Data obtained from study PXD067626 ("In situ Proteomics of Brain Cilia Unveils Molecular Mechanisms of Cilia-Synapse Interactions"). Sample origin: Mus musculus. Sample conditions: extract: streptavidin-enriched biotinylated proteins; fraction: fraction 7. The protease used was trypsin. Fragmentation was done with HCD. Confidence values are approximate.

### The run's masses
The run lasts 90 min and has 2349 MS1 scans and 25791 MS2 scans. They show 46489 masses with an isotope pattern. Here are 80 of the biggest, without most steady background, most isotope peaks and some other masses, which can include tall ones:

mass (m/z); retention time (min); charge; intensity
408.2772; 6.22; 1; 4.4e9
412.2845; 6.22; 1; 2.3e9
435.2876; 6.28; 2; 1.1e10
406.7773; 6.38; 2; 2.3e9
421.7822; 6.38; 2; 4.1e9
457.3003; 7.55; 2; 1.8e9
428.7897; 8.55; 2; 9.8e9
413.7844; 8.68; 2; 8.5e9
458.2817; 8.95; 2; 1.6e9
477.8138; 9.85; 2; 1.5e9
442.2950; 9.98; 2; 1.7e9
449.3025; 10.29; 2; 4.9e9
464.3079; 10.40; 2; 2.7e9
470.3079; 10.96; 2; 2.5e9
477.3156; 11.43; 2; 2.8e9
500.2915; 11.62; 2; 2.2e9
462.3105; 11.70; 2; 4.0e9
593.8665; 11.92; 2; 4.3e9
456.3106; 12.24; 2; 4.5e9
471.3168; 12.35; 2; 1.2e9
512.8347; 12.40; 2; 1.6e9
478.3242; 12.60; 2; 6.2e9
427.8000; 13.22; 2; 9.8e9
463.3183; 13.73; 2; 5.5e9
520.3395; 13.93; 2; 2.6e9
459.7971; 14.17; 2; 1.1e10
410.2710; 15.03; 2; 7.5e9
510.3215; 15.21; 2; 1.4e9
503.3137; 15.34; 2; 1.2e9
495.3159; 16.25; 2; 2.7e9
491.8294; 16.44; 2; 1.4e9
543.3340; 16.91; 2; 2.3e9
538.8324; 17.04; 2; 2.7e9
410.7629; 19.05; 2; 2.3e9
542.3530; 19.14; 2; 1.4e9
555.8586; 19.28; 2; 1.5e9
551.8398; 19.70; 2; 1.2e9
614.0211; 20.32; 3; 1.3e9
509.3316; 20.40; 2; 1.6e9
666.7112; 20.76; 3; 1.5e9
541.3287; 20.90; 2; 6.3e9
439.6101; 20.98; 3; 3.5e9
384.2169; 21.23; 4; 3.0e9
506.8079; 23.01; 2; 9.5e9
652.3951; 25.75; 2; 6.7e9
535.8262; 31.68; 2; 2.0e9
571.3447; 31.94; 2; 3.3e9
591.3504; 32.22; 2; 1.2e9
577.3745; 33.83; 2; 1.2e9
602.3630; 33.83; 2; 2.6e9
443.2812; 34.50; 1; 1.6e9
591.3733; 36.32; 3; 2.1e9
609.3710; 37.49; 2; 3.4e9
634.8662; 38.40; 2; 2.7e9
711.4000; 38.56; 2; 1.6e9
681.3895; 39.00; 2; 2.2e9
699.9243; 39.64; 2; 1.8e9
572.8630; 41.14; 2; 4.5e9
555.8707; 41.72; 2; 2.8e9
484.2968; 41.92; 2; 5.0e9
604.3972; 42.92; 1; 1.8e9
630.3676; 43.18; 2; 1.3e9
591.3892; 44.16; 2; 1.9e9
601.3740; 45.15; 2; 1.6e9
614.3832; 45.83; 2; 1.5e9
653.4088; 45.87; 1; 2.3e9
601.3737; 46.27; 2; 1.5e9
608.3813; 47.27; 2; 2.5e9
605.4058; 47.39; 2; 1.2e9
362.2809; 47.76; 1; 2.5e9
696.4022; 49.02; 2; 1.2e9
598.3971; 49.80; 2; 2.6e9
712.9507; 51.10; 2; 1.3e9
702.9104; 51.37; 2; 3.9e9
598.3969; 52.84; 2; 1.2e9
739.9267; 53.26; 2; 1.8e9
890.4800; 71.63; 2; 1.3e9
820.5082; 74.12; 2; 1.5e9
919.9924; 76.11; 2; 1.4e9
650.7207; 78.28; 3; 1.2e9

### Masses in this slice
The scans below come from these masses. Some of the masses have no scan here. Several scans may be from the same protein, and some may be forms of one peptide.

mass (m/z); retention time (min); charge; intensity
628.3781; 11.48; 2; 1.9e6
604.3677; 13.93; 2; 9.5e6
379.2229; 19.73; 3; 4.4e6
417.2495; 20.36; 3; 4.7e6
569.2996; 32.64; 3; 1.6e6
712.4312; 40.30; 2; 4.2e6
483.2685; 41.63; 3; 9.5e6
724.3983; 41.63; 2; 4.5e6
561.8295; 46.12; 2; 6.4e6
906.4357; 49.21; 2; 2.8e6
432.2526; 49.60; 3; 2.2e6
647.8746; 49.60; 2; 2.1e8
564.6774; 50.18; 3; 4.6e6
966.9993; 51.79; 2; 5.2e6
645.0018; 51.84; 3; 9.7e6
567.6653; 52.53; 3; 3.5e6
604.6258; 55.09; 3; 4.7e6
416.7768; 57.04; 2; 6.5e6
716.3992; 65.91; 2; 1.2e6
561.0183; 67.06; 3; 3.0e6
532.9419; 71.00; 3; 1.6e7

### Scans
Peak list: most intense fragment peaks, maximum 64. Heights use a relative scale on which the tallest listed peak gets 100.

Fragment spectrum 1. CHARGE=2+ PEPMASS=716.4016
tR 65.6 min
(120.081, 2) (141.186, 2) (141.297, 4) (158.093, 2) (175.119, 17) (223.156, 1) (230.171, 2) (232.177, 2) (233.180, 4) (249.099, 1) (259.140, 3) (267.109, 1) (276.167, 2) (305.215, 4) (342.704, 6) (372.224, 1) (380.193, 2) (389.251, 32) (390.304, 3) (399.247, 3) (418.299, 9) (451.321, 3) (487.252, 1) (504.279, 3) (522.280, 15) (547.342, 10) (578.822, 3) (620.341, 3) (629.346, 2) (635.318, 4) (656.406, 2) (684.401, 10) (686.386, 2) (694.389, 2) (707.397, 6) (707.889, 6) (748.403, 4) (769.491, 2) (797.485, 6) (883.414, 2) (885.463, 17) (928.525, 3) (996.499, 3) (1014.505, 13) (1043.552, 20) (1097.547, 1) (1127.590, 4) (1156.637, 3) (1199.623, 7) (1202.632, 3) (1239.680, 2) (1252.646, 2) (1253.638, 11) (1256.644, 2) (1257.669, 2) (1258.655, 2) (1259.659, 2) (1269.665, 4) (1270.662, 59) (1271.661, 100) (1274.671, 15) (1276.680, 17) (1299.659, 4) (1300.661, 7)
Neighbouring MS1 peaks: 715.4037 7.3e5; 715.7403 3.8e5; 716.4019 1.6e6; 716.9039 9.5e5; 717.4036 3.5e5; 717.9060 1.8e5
Hits:
* [TMTpro]-LEHIMDLTR (99%)
Fragment assignments: y1 175.119 | y2 276.167 | y3 389.251 | y4 504.279 | y5 635.318 | y6 748.403 | y7 885.463 | y8 1014.505 | b1 418.299 | b2 547.342 | b3 684.401 | b4 797.485 | b4++ 399.247 | b5 928.525 | b6 1043.552 | b6++ 522.280 | b7 1156.637 | b7++ 578.822 | b8++ 629.346 | y1-NH3 158.093 | y2-NH3 259.140 | y3-NH3 372.224 | y4-NH3 487.252 | y8-H2O 996.499 | b8-H2O 1239.680 | b8-H2O++ 620.341 | a1 390.304 | a3 656.406 | a4 769.491 | prec-H2O++ 707.397 | prec-NH3++ 707.889 | EH-H2O internal 249.099 | EH internal 267.109 | EHI internal 380.193 | whole tag 305.215

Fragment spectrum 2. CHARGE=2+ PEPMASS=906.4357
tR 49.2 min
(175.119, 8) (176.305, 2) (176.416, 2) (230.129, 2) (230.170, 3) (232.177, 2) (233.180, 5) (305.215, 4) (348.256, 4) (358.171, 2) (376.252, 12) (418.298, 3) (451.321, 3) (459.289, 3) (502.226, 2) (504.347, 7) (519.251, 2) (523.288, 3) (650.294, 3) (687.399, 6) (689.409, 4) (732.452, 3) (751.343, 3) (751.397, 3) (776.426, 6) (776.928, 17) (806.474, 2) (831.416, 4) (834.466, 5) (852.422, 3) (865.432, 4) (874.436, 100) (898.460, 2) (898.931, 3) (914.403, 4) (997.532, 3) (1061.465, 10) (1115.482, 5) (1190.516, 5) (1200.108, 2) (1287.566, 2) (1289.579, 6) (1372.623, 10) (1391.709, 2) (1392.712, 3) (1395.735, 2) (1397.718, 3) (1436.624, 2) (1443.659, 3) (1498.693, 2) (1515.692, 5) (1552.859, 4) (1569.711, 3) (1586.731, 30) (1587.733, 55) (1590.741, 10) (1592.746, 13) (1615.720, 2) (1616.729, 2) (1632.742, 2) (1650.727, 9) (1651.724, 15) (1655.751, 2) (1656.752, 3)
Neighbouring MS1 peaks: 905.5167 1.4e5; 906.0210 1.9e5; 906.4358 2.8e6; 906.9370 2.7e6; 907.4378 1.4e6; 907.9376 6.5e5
Hits:
* [TMTpro]-AM[Oxidation]VEFYTMSQER (99%)
Fragment assignments: y1 175.119 | y4 519.251 | y5 650.294 | y6 751.343 | y7 914.403 | y8 1061.465 | y9 1190.516 | y10 1289.579 | y11 1436.624 | b1 376.252 | b2 523.288 | b4 751.397 | b5 898.460 | y4-NH3 502.226 | y11-CH4SO 1372.623 | b2-CH4SO 459.289 | b4-CH4SO 687.399 | b5-CH4SO 834.466 | b6-CH4SO 997.532 | a1 348.256 | prec-CH4SO++ 874.436 | whole tag 305.215

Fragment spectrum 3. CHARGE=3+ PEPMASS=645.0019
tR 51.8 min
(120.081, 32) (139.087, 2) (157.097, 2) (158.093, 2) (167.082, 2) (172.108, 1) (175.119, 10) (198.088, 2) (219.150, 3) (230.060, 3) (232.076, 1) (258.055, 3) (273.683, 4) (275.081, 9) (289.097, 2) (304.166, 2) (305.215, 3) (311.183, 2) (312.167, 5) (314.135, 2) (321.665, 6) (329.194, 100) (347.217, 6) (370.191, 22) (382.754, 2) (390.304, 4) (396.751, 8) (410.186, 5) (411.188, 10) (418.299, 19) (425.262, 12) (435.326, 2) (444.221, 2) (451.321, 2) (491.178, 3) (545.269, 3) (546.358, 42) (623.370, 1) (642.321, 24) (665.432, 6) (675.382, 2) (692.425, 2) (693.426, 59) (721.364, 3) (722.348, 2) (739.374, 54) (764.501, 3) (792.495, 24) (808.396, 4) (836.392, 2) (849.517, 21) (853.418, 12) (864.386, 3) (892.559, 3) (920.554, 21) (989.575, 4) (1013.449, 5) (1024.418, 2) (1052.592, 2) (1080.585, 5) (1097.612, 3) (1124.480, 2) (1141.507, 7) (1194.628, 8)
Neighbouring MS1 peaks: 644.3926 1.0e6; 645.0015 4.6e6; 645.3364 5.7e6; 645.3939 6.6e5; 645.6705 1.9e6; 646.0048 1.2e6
Hits:
* [TMTpro]-IQFVGAC[Carbamidomethyl]NPPTDPGR (99%)
Fragment assignments: y1 175.119 | y3 329.194 | y4 444.221 | y5 545.269 | y6 642.321 | y6++ 321.665 | y7 739.374 | y7++ 370.191 | y8 853.418 | y9 1013.449 | y11 1141.507 | b1 418.299 | b2 546.358 | b3 693.426 | b4 792.495 | b5 849.517 | b6 920.554 | b7 1080.585 | b8 1194.628 | y1-NH3 158.093 | y3-H2O 311.183 | y3-NH3 312.167 | y7-H2O 721.364 | y7-NH3 722.348 | y8-NH3 836.392 | y11-NH3 1124.480 | a1 390.304 | a3 665.432 | a4 764.501 | a6 892.559 | a7 1052.592 | VG internal 157.097 | AC[Carbamidomethyl] internal 232.076 | C[Carbamidomethyl]N internal 275.081 | GAC[Carbamidomethyl] internal 289.097 | FVG internal 304.166 | PTD internal 314.135 | PPTD internal 411.188 | immonium F 120.081 | whole tag 305.215

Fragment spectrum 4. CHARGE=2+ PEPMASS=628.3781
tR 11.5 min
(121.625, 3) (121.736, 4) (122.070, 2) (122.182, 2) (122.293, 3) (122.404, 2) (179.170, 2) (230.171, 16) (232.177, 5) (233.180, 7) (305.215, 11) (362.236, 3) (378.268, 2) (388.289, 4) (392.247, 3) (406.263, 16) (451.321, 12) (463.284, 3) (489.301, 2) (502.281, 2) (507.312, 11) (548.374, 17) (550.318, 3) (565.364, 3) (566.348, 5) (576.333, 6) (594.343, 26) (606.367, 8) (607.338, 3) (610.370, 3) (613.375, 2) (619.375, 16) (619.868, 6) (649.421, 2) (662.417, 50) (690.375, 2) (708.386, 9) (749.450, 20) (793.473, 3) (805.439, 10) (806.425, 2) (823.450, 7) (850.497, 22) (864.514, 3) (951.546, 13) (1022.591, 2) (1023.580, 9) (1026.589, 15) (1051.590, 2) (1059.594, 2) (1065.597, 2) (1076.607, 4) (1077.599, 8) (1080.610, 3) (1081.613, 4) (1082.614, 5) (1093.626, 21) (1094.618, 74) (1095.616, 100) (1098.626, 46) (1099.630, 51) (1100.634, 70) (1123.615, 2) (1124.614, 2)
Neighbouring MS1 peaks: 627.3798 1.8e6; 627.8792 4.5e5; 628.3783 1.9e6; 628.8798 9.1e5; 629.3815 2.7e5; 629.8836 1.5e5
Hits:
* [TMTpro]-SAGSTPK[TMTpro] (60%)
Fragment assignments: y1 451.321 | y2 548.374 | y3 649.421 | y5 793.473 | y6 864.514 | b1 392.247 | b2 463.284 | b4 607.338 | b5 708.386 | b6 805.439 | b5-H2O 690.375 | prec-H2O++ 619.375 | prec-NH3++ 619.868 | whole tag 305.215

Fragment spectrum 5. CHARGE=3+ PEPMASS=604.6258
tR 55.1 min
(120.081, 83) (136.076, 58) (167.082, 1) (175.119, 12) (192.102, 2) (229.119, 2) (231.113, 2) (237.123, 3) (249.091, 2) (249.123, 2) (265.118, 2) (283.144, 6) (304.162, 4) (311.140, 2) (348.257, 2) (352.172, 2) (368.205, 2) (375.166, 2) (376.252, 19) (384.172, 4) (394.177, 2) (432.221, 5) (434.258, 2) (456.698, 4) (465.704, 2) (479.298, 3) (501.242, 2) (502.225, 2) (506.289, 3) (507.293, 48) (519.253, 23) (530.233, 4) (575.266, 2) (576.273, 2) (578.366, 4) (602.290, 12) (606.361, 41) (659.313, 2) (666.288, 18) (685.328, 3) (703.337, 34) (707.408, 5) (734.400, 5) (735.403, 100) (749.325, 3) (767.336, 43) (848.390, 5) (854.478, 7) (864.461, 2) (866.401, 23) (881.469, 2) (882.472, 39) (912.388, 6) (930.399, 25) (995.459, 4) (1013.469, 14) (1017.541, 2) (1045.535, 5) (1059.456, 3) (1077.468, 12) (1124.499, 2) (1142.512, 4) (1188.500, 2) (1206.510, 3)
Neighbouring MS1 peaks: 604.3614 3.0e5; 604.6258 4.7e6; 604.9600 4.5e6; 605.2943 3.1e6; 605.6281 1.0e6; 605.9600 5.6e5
Same neutral mass as scan 2, in a different charge state, but 6 min later. A modification may sit on another residue here, which would move the fragments between the two sites. Recurring here: scan 2's b1, y1 and y4.
Hits:
* [TMTpro]-AMVEFYTM[Oxidation]SQER (99%)
Fragment assignments: y1 175.119 | y2 304.162 | y3 432.221 | y4 519.253 | y5 666.288 | y6 767.336 | y6++ 384.172 | y7 930.399 | y7++ 465.704 | y8 1077.468 | y9 1206.510 | b1 376.252 | b2 507.293 | b3 606.361 | b4 735.403 | b5 882.472 | b6 1045.535 | y4-H2O 501.242 | y4-NH3 502.225 | y5-CH4SO 602.290 | y6-CH4SO 703.337 | y6-H2O 749.325 | y6-CH4SO++ 352.172 | y6-H2O++ 375.166 | y7-CH4SO 866.401 | y7-H2O 912.388 | y7-H2O++ 456.698 | y8-CH4SO 1013.469 | y8-H2O 1059.456 | y8-H2O++ 530.233 | y9-CH4SO 1142.512 | y9-H2O 1188.500 | b5-H2O 864.461 | a1 348.257 | a2 479.298 | a3 578.366 | a4 707.408 | a5 854.478 | a6 1017.541 | VE internal 229.119 | YT-CO internal 237.123 | TM[Oxidation] internal 249.091 | YT internal 265.118 | FY-CO internal 283.144 | FY internal 311.140 | immonium F 120.081 | immonium Y 136.076

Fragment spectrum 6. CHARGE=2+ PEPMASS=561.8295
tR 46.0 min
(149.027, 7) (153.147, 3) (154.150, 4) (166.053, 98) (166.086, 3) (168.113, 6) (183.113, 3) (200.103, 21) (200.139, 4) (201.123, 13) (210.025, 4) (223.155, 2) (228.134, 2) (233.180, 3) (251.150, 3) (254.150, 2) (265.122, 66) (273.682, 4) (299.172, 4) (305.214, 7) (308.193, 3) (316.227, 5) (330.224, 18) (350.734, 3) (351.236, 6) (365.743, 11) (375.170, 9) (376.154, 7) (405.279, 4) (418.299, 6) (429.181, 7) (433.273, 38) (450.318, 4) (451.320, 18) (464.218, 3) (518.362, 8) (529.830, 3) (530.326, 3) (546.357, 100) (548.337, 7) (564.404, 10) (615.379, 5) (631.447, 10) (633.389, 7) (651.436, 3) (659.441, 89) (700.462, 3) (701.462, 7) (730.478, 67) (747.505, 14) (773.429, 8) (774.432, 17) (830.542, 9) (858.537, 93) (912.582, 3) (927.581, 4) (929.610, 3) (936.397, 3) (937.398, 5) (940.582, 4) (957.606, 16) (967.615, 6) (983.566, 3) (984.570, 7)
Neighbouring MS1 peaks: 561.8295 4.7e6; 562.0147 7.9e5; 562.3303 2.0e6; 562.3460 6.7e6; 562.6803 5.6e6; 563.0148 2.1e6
Hits:
* [TMTpro]-QLIAQVM[Oxidation] (99%)
Fragment assignments: y1 166.053 | y2 265.122 | y4 464.218 | b1 433.273 | b2 546.357 | b3 659.441 | b4 730.478 | b5 858.537 | b6 957.606 | y2-CH4SO 201.123 | y3-H2O 375.170 | y3-NH3 376.154 | b6-NH3 940.582 | a1 405.279 | a2 518.362 | a3 631.447 | a5 830.542 | a6 929.610 | prec-CH4SO++ 529.830 | AQ internal 200.103 | QV-CO internal 200.139 | QV internal 228.134 | AQV internal 299.172 | whole tag 305.214

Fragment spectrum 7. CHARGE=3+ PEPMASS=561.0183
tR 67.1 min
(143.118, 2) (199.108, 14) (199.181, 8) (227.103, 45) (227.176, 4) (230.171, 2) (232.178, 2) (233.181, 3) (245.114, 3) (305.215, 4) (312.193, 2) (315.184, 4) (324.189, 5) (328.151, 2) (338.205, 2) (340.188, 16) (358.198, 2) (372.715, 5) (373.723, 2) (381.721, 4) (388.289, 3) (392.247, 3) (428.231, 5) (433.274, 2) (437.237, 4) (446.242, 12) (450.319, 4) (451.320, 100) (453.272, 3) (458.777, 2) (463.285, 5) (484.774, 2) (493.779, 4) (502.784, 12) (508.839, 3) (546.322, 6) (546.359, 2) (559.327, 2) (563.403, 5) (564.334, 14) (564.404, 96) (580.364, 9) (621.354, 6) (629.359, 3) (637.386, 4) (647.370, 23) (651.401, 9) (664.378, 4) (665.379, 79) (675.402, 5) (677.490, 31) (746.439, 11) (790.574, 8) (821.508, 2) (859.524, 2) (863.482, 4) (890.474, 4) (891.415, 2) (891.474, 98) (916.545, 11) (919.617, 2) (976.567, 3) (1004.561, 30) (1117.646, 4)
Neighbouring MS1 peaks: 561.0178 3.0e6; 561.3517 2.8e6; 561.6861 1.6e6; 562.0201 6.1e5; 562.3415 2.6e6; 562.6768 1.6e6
Hits:
* [TMTpro]-SATTPELLLK[TMTpro] (99%)
Fragment assignments: y1 451.320 | y2 564.404 | y3 677.490 | y4 790.574 | y5 919.617 | y6++ 508.839 | b1 392.247 | b2 463.285 | b3 564.334 | b4 665.379 | b6 891.474 | b7 1004.561 | b8 1117.646 | b3-H2O 546.322 | b4-H2O 647.370 | a4 637.386 | a6 863.482 | a7 976.567 | TP internal 199.108 | LL-CO internal 199.181 | PE internal 227.103 | LL internal 227.176 | TPE internal 328.151 | PEL internal 340.188 | PELL internal 453.272 | whole tag 305.215

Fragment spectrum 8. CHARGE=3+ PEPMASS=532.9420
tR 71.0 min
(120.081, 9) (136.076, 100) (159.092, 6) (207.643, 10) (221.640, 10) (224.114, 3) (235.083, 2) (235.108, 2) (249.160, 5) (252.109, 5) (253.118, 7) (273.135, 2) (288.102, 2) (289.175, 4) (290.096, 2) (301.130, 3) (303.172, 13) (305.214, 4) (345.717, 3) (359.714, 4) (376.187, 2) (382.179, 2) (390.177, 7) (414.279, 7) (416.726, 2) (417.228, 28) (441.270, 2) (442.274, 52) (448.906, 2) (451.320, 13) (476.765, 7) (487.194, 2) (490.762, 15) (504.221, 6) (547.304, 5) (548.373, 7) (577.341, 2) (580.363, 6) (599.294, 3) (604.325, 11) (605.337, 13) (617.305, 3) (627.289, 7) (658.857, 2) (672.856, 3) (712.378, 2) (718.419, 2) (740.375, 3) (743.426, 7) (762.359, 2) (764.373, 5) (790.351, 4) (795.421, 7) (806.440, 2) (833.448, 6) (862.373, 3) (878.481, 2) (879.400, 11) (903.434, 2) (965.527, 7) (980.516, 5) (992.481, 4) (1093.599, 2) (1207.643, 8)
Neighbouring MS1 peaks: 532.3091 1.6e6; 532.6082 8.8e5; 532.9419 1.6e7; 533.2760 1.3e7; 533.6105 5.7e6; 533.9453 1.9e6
Hits:
* [TMTpro]-HYLDFINHYA (99%)
Fragment assignments: y2 253.118 | y3 390.177 | y4 504.221 | y5 617.305 | y6 764.373 | y7 879.400 | y8 992.481 | b1 442.274 | b1++ 221.640 | b2 605.337 | b2++ 303.172 | b3 718.419 | b3++ 359.714 | b4 833.448 | b4++ 417.228 | b5 980.516 | b5++ 490.762 | b6 1093.599 | b6++ 547.304 | b7 1207.643 | b7++ 604.325 | b8++ 672.856 | y2-H2O 235.108 | y4-NH3 487.194 | y7-NH3 862.373 | a1 414.279 | a2 577.341 | NH-CO internal 224.114 | NH internal 252.109 | HY-CO internal 273.135 | HY internal 301.130 | LDF internal 376.187 | immonium F 120.081 | immonium Y 136.076 | whole tag 305.214

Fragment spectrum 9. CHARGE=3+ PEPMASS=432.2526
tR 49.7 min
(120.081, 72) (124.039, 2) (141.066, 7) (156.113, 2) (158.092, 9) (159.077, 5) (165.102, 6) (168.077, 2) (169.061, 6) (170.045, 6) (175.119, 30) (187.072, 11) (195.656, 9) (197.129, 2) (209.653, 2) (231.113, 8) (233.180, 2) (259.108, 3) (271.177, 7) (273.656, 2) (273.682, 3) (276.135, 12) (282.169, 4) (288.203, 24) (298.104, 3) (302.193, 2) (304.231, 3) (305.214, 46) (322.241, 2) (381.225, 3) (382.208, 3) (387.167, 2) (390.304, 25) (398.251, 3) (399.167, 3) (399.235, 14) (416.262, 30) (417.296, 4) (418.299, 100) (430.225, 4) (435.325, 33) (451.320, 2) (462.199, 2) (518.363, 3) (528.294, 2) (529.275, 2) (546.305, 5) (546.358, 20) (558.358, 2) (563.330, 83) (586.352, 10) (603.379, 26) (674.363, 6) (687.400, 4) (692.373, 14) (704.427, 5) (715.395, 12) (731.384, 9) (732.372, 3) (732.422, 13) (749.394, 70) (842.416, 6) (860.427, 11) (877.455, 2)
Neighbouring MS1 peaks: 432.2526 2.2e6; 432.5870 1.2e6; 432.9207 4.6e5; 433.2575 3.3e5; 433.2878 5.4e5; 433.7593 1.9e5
Hits:
* [TMTpro]-LQGEFQLR (99%)
Fragment assignments: y1 175.119 | y2 288.203 | y3 416.262 | y4 563.330 | y4++ 282.169 | y5 692.373 | y6 749.394 | y7 877.455 | b1 418.299 | b2 546.358 | b3 603.379 | b4 732.422 | y1-NH3 158.092 | y2-NH3 271.177 | y3-H2O 398.251 | y3-NH3 399.235 | y4-NH3 546.305 | y4-NH3++ 273.656 | y5-H2O 674.363 | y6-H2O 731.384 | y6-NH3 732.372 | y7-NH3 860.427 | y7-H2O++ 430.225 | b3-NH3 586.352 | b4-NH3 715.395 | a1 390.304 | a2 518.363 | a4 704.427 | GE-CO internal 159.077 | GE-H2O internal 169.061 | GE internal 187.072 | FQ internal 276.135 | QGEF internal 462.199 | immonium F 120.081 | whole tag 305.214

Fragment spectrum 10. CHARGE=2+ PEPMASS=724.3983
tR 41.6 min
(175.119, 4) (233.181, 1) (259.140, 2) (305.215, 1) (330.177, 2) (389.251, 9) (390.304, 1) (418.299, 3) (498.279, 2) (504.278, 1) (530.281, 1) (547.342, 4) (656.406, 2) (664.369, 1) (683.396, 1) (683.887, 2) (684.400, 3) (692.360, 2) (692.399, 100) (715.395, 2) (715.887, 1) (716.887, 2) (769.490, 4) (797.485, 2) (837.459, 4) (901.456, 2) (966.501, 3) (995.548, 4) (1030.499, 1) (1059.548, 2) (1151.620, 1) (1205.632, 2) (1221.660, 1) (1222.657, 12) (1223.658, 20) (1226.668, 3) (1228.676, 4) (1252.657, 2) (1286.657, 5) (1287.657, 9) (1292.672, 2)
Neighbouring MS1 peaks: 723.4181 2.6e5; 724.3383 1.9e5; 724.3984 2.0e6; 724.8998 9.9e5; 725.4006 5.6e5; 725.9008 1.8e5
Against scan 1, this peptide measures about 15.99 Da heavier. Shared peaks include scan 1's b1, b2, b3, b4, y1, y3 and y4. Shifted by that mass, divided by the ion's charge: scan 1's b6 to 1059.548, b6++ to 530.281, y7 to 901.456, y8 to 1030.499.
Hits:
* [TMTpro]-LEHIM[Oxidation]DLTR (99%)
Fragment assignments: y1 175.119 | y3 389.251 | y4 504.278 | y7 901.456 | y8 1030.499 | b1 418.299 | b2 547.342 | b3 684.400 | b4 797.485 | b6 1059.548 | b6++ 530.281 | y2-NH3 259.140 | y7-CH4SO 837.459 | y8-CH4SO 966.501 | b6-CH4SO 995.548 | a1 390.304 | a3 656.406 | a4 769.490 | prec-CH4SO++ 692.399 | prec-H2O++ 715.395 | prec-NH3++ 715.887 | whole tag 305.215

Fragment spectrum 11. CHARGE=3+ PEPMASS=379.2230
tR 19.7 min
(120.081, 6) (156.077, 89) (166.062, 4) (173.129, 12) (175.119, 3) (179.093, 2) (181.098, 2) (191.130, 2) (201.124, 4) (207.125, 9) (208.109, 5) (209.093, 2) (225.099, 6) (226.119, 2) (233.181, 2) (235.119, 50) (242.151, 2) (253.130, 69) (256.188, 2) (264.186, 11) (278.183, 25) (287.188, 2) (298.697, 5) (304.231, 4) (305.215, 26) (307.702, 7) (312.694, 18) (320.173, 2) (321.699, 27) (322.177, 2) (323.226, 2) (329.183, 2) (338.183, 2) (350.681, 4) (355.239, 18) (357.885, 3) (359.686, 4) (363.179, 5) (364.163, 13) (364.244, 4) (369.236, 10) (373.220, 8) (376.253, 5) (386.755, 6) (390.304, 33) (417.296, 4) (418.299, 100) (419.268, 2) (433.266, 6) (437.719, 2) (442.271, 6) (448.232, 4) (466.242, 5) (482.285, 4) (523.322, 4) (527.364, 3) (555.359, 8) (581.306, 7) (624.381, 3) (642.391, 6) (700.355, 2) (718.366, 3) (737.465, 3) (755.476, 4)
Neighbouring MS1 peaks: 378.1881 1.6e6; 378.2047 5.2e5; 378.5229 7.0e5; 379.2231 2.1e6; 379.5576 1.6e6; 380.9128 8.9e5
Hits:
* [TMTpro]-LHSLQPH (98%)
Fragment assignments: y1 156.077 | y2 253.130 | y5 581.306 | y6 718.366 | y6++ 359.686 | b1 418.299 | b2 555.359 | b2++ 278.183 | b3 642.391 | b3++ 321.699 | b4 755.476 | b5++ 442.271 | y2-H2O 235.119 | y3-H2O 363.179 | y3-NH3 364.163 | y6-H2O 700.355 | y6-H2O++ 350.681 | b3-H2O 624.381 | b3-H2O++ 312.694 | b4-H2O 737.465 | b4-H2O++ 369.236 | b5-H2O++ 433.266 | b6-NH3++ 482.285 | a1 390.304 | a2 527.364 | prec-H2O+++ 373.220 | SL-CO internal 173.129 | SL internal 201.124 | HS internal 225.099 | QP internal 226.119 | LQ internal 242.151 | HSL-H2O internal 320.173 | SLQ internal 329.183 | HSL internal 338.183 | HSLQ internal 466.242 | whole tag 305.215

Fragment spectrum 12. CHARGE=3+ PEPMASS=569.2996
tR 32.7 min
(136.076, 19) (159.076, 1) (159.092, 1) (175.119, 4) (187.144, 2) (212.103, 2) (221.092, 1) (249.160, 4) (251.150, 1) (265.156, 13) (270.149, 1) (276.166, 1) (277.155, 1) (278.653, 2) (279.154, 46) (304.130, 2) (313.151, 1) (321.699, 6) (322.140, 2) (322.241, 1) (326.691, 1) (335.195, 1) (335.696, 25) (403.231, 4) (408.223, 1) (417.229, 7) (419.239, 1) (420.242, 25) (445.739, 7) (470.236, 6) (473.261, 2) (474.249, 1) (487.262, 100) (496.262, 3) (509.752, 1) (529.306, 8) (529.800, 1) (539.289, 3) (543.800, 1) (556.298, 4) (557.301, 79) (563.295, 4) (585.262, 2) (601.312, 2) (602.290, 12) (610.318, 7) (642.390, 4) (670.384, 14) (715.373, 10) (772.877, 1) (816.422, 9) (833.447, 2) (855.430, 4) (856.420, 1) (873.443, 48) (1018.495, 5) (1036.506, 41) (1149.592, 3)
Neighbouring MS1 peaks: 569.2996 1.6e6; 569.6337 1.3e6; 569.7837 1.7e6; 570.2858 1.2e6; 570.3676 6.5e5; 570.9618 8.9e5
Hits:
* [TMTpro]-DHLYGTLDPNTR (99%)
Fragment assignments: y1 175.119 | y2 276.166 | y4 487.262 | y5 602.290 | y6 715.373 | y7 816.422 | y8 873.443 | y9 1036.506 | y10 1149.592 | b1 420.242 | b2 557.301 | b2++ 279.154 | b3 670.384 | b3++ 335.696 | b4 833.447 | b4++ 417.229 | b5++ 445.739 | b6++ 496.262 | b8++ 610.318 | y4-NH3 470.236 | y5-NH3 585.262 | y8-H2O 855.430 | y8-NH3 856.420 | y9-H2O 1018.495 | y9-H2O++ 509.752 | b2-H2O 539.289 | b2-H2O++ 270.149 | b3-H2O++ 326.691 | b4-H2O++ 408.223 | b7-H2O++ 543.800 | b8-H2O++ 601.312 | a2 529.306 | a3 642.390 | prec-H2O+++ 563.295 | GT internal 159.076 | PN internal 212.103 | YG internal 221.092 | LY-CO internal 249.160 | HL internal 251.150 | LY internal 277.155 | YGT-H2O internal 304.130 | PNT internal 313.151 | YGT internal 322.140 | immonium Y 136.076

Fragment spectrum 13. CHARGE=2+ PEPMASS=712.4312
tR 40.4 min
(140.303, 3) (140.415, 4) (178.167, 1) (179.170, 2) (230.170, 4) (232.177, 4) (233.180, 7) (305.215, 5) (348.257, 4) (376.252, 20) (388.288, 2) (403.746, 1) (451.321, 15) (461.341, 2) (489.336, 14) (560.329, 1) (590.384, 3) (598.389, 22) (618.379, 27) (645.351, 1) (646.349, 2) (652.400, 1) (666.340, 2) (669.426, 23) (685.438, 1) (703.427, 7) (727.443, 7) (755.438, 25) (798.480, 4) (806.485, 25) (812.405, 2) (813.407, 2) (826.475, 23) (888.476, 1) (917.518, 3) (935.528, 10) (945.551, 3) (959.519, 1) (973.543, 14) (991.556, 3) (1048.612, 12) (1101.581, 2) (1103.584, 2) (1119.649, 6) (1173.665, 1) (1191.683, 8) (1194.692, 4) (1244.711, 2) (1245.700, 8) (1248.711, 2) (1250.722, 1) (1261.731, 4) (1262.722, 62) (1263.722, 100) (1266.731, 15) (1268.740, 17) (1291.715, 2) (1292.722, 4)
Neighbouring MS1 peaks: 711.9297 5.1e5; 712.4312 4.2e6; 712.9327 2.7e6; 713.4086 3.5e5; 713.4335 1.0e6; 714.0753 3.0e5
Hits:
* [TMTpro]-ALEHAFK[TMTpro] (99%)
Fragment assignments: y1 451.321 | y2 598.389 | y3 669.426 | y4 806.485 | y4++ 403.746 | y5 935.528 | y6 1048.612 | b1 376.252 | b2 489.336 | b3 618.379 | b4 755.438 | b5 826.475 | b6 973.543 | y3-NH3 652.400 | y5-H2O 917.518 | a1 348.257 | a2 461.341 | a3 590.384 | a4 727.443 | a5 798.480 | a6 945.551 | prec-H2O++ 703.427 | whole tag 305.215

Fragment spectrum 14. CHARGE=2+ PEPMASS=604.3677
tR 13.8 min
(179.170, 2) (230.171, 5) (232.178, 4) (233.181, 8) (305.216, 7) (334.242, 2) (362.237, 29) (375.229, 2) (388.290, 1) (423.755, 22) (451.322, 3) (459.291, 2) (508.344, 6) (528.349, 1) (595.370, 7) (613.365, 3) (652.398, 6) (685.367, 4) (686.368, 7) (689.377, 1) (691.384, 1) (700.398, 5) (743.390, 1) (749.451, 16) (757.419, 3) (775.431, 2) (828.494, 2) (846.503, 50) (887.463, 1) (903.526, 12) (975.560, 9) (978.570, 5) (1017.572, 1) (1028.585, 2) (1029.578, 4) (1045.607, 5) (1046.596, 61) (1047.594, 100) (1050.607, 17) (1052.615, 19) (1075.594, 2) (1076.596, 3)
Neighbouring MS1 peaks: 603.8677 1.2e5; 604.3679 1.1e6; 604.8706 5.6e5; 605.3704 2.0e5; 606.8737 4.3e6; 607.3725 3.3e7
Hits:
* [TMTpro]-GPPGSGK[TMTpro] (99%)
Fragment assignments: y1 451.322 | y2 508.344 | y3 595.370 | y4 652.398 | y5 749.451 | y5++ 375.229 | y6 846.503 | y6++ 423.755 | b1 362.237 | b2 459.291 | b4 613.365 | b5 700.398 | b6 757.419 | y6-H2O 828.494 | a1 334.242 | a3 528.349 | whole tag 305.216

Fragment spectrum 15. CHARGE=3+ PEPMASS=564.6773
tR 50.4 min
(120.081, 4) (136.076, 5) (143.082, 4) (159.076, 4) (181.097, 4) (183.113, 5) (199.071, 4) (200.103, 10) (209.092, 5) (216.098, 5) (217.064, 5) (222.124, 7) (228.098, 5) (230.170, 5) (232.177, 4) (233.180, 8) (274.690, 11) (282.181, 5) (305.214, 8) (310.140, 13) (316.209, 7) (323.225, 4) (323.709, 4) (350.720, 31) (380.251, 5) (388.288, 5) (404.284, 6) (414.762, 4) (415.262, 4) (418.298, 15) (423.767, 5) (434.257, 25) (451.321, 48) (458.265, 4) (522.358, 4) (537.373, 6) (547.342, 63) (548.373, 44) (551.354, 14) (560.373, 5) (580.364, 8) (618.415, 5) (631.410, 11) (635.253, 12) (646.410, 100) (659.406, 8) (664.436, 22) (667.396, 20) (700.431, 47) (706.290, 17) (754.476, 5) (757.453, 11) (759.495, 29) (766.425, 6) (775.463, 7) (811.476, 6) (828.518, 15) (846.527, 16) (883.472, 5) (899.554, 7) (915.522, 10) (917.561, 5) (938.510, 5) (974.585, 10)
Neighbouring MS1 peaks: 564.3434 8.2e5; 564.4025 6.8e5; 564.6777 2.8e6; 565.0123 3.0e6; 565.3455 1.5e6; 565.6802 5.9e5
Hits:
* [TMTpro]-EIVLSAGST[Dehydrated]PK[TMTpro] (85%)
Fragment assignments: y1 451.321 | y2 548.373 | y2++ 274.690 | y3 631.410 | y3++ 316.209 | y5 775.463 | b1 434.257 | b2 547.342 | b3 646.410 | b4 759.495 | b5 846.527 | b6 917.561 | b7 974.585 | y4-H2O 700.431 | y4-H2O++ 350.720 | y5-H2O 757.453 | y7-H2O 915.522 | y7-H2O++ 458.265 | b5-H2O 828.518 | b6-H2O 899.554 | a3 618.415 | SA internal 159.076 | T[Dehydrated]P internal 181.097 | SAG internal 216.098 | GST[Dehydrated] internal 228.098 | whole tag 305.214

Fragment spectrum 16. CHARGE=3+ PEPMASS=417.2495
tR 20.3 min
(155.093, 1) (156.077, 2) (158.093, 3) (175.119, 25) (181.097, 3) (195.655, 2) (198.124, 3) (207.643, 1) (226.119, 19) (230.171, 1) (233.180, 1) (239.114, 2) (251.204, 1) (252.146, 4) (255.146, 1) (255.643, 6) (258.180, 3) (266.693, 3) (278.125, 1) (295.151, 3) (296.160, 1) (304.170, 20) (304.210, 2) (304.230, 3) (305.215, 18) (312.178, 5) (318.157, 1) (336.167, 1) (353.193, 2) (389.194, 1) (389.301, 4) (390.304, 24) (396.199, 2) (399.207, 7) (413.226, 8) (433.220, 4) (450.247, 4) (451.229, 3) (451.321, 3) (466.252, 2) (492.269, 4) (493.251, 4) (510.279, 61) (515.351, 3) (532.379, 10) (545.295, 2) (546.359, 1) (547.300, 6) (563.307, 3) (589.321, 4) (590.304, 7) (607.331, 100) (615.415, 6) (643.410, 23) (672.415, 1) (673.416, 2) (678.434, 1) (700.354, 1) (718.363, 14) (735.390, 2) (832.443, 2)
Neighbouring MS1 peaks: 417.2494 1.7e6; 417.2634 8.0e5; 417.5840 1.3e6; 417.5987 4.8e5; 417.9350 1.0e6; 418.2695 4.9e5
Hits:
* [TMTpro]-LPQPPTHR (99%)
Fragment assignments: y1 175.119 | y2 312.178 | y3 413.226 | y4 510.279 | y4++ 255.643 | y5 607.331 | y5++ 304.170 | y6 735.390 | y7 832.443 | b2 515.351 | b3 643.410 | y1-NH3 158.093 | y2-NH3 295.151 | y3-NH3 396.199 | y4-H2O 492.269 | y4-NH3 493.251 | y5-H2O 589.321 | y5-NH3 590.304 | y6-NH3 718.363 | a1 390.304 | a3 615.415 | PQ-CO internal 198.124 | PQ internal 226.119 | TH internal 239.114 | PPT internal 296.160 | PTH-H2O internal 318.157 | PTH internal 336.167 | PPTH internal 433.220 | whole tag 305.215

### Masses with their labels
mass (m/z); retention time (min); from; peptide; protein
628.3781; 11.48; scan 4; [TMTpro]-SAGSTPK[TMTpro] (uncertain); Dync1h1, if the peptide is right
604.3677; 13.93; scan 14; [TMTpro]-GPPGSGK[TMTpro]; Dync1h1 (or a close relative)
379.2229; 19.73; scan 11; [TMTpro]-LHSLQPH; Dync1h1
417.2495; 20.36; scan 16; [TMTpro]-LPQPPTHR; Dync1h1
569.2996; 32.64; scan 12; [TMTpro]-DHLYGTLDPNTR; Dync1h1
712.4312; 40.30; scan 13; [TMTpro]-ALEHAFK[TMTpro]; Dync1h1
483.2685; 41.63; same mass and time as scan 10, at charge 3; [TMTpro]-LEHIM[Oxidation]DLTR; Dync1h1
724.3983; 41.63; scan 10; [TMTpro]-LEHIM[Oxidation]DLTR; Dync1h1
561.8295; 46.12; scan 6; [TMTpro]-QLIAQVM[Oxidation]; Dync1h1
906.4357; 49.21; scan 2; [TMTpro]-AM[Oxidation]VEFYTMSQER; Dync1h1
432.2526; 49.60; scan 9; [TMTpro]-LQGEFQLR; Dync1h1
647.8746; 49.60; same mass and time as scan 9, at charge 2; [TMTpro]-LQGEFQLR; Dync1h1
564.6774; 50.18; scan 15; [TMTpro]-EIVLSAGST[Dehydrated]PK[TMTpro]; Dync1h1
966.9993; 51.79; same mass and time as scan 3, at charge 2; [TMTpro]-IQFVGAC[Carbamidomethyl]NPPTDPGR; Dync1h1
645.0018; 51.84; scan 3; [TMTpro]-IQFVGAC[Carbamidomethyl]NPPTDPGR; Dync1h1
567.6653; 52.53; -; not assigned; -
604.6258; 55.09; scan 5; [TMTpro]-AMVEFYTM[Oxidation]SQER; Dync1h1
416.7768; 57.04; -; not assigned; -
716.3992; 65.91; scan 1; [TMTpro]-LEHIMDLTR; Dync1h1
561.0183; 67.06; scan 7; [TMTpro]-SATTPELLLK[TMTpro]; Dync1h1
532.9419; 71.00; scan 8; [TMTpro]-HYLDFINHYA; Dync1h1

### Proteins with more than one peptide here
- Scans 1, 2, 3, 5, 6, 7, 8, 9, 10, 11, 12, 13, 14, 15 and 16: 13 peptides of Cytoplasmic dynein 1 heavy chain 1 (Dync1h1, Q9JHU4). These scans cover residues 2045-2051, 2260-2271, 2434-2449, 2593-2599, 2622-2631, 2704-2718, 2770-2781, 3131-3138, 3173-3182, 3732-3739, 3911-3921 and 4111-4117 of its 4644 residues. 1 of the peptides could also come from a close relative. Scan 4 may belong here too.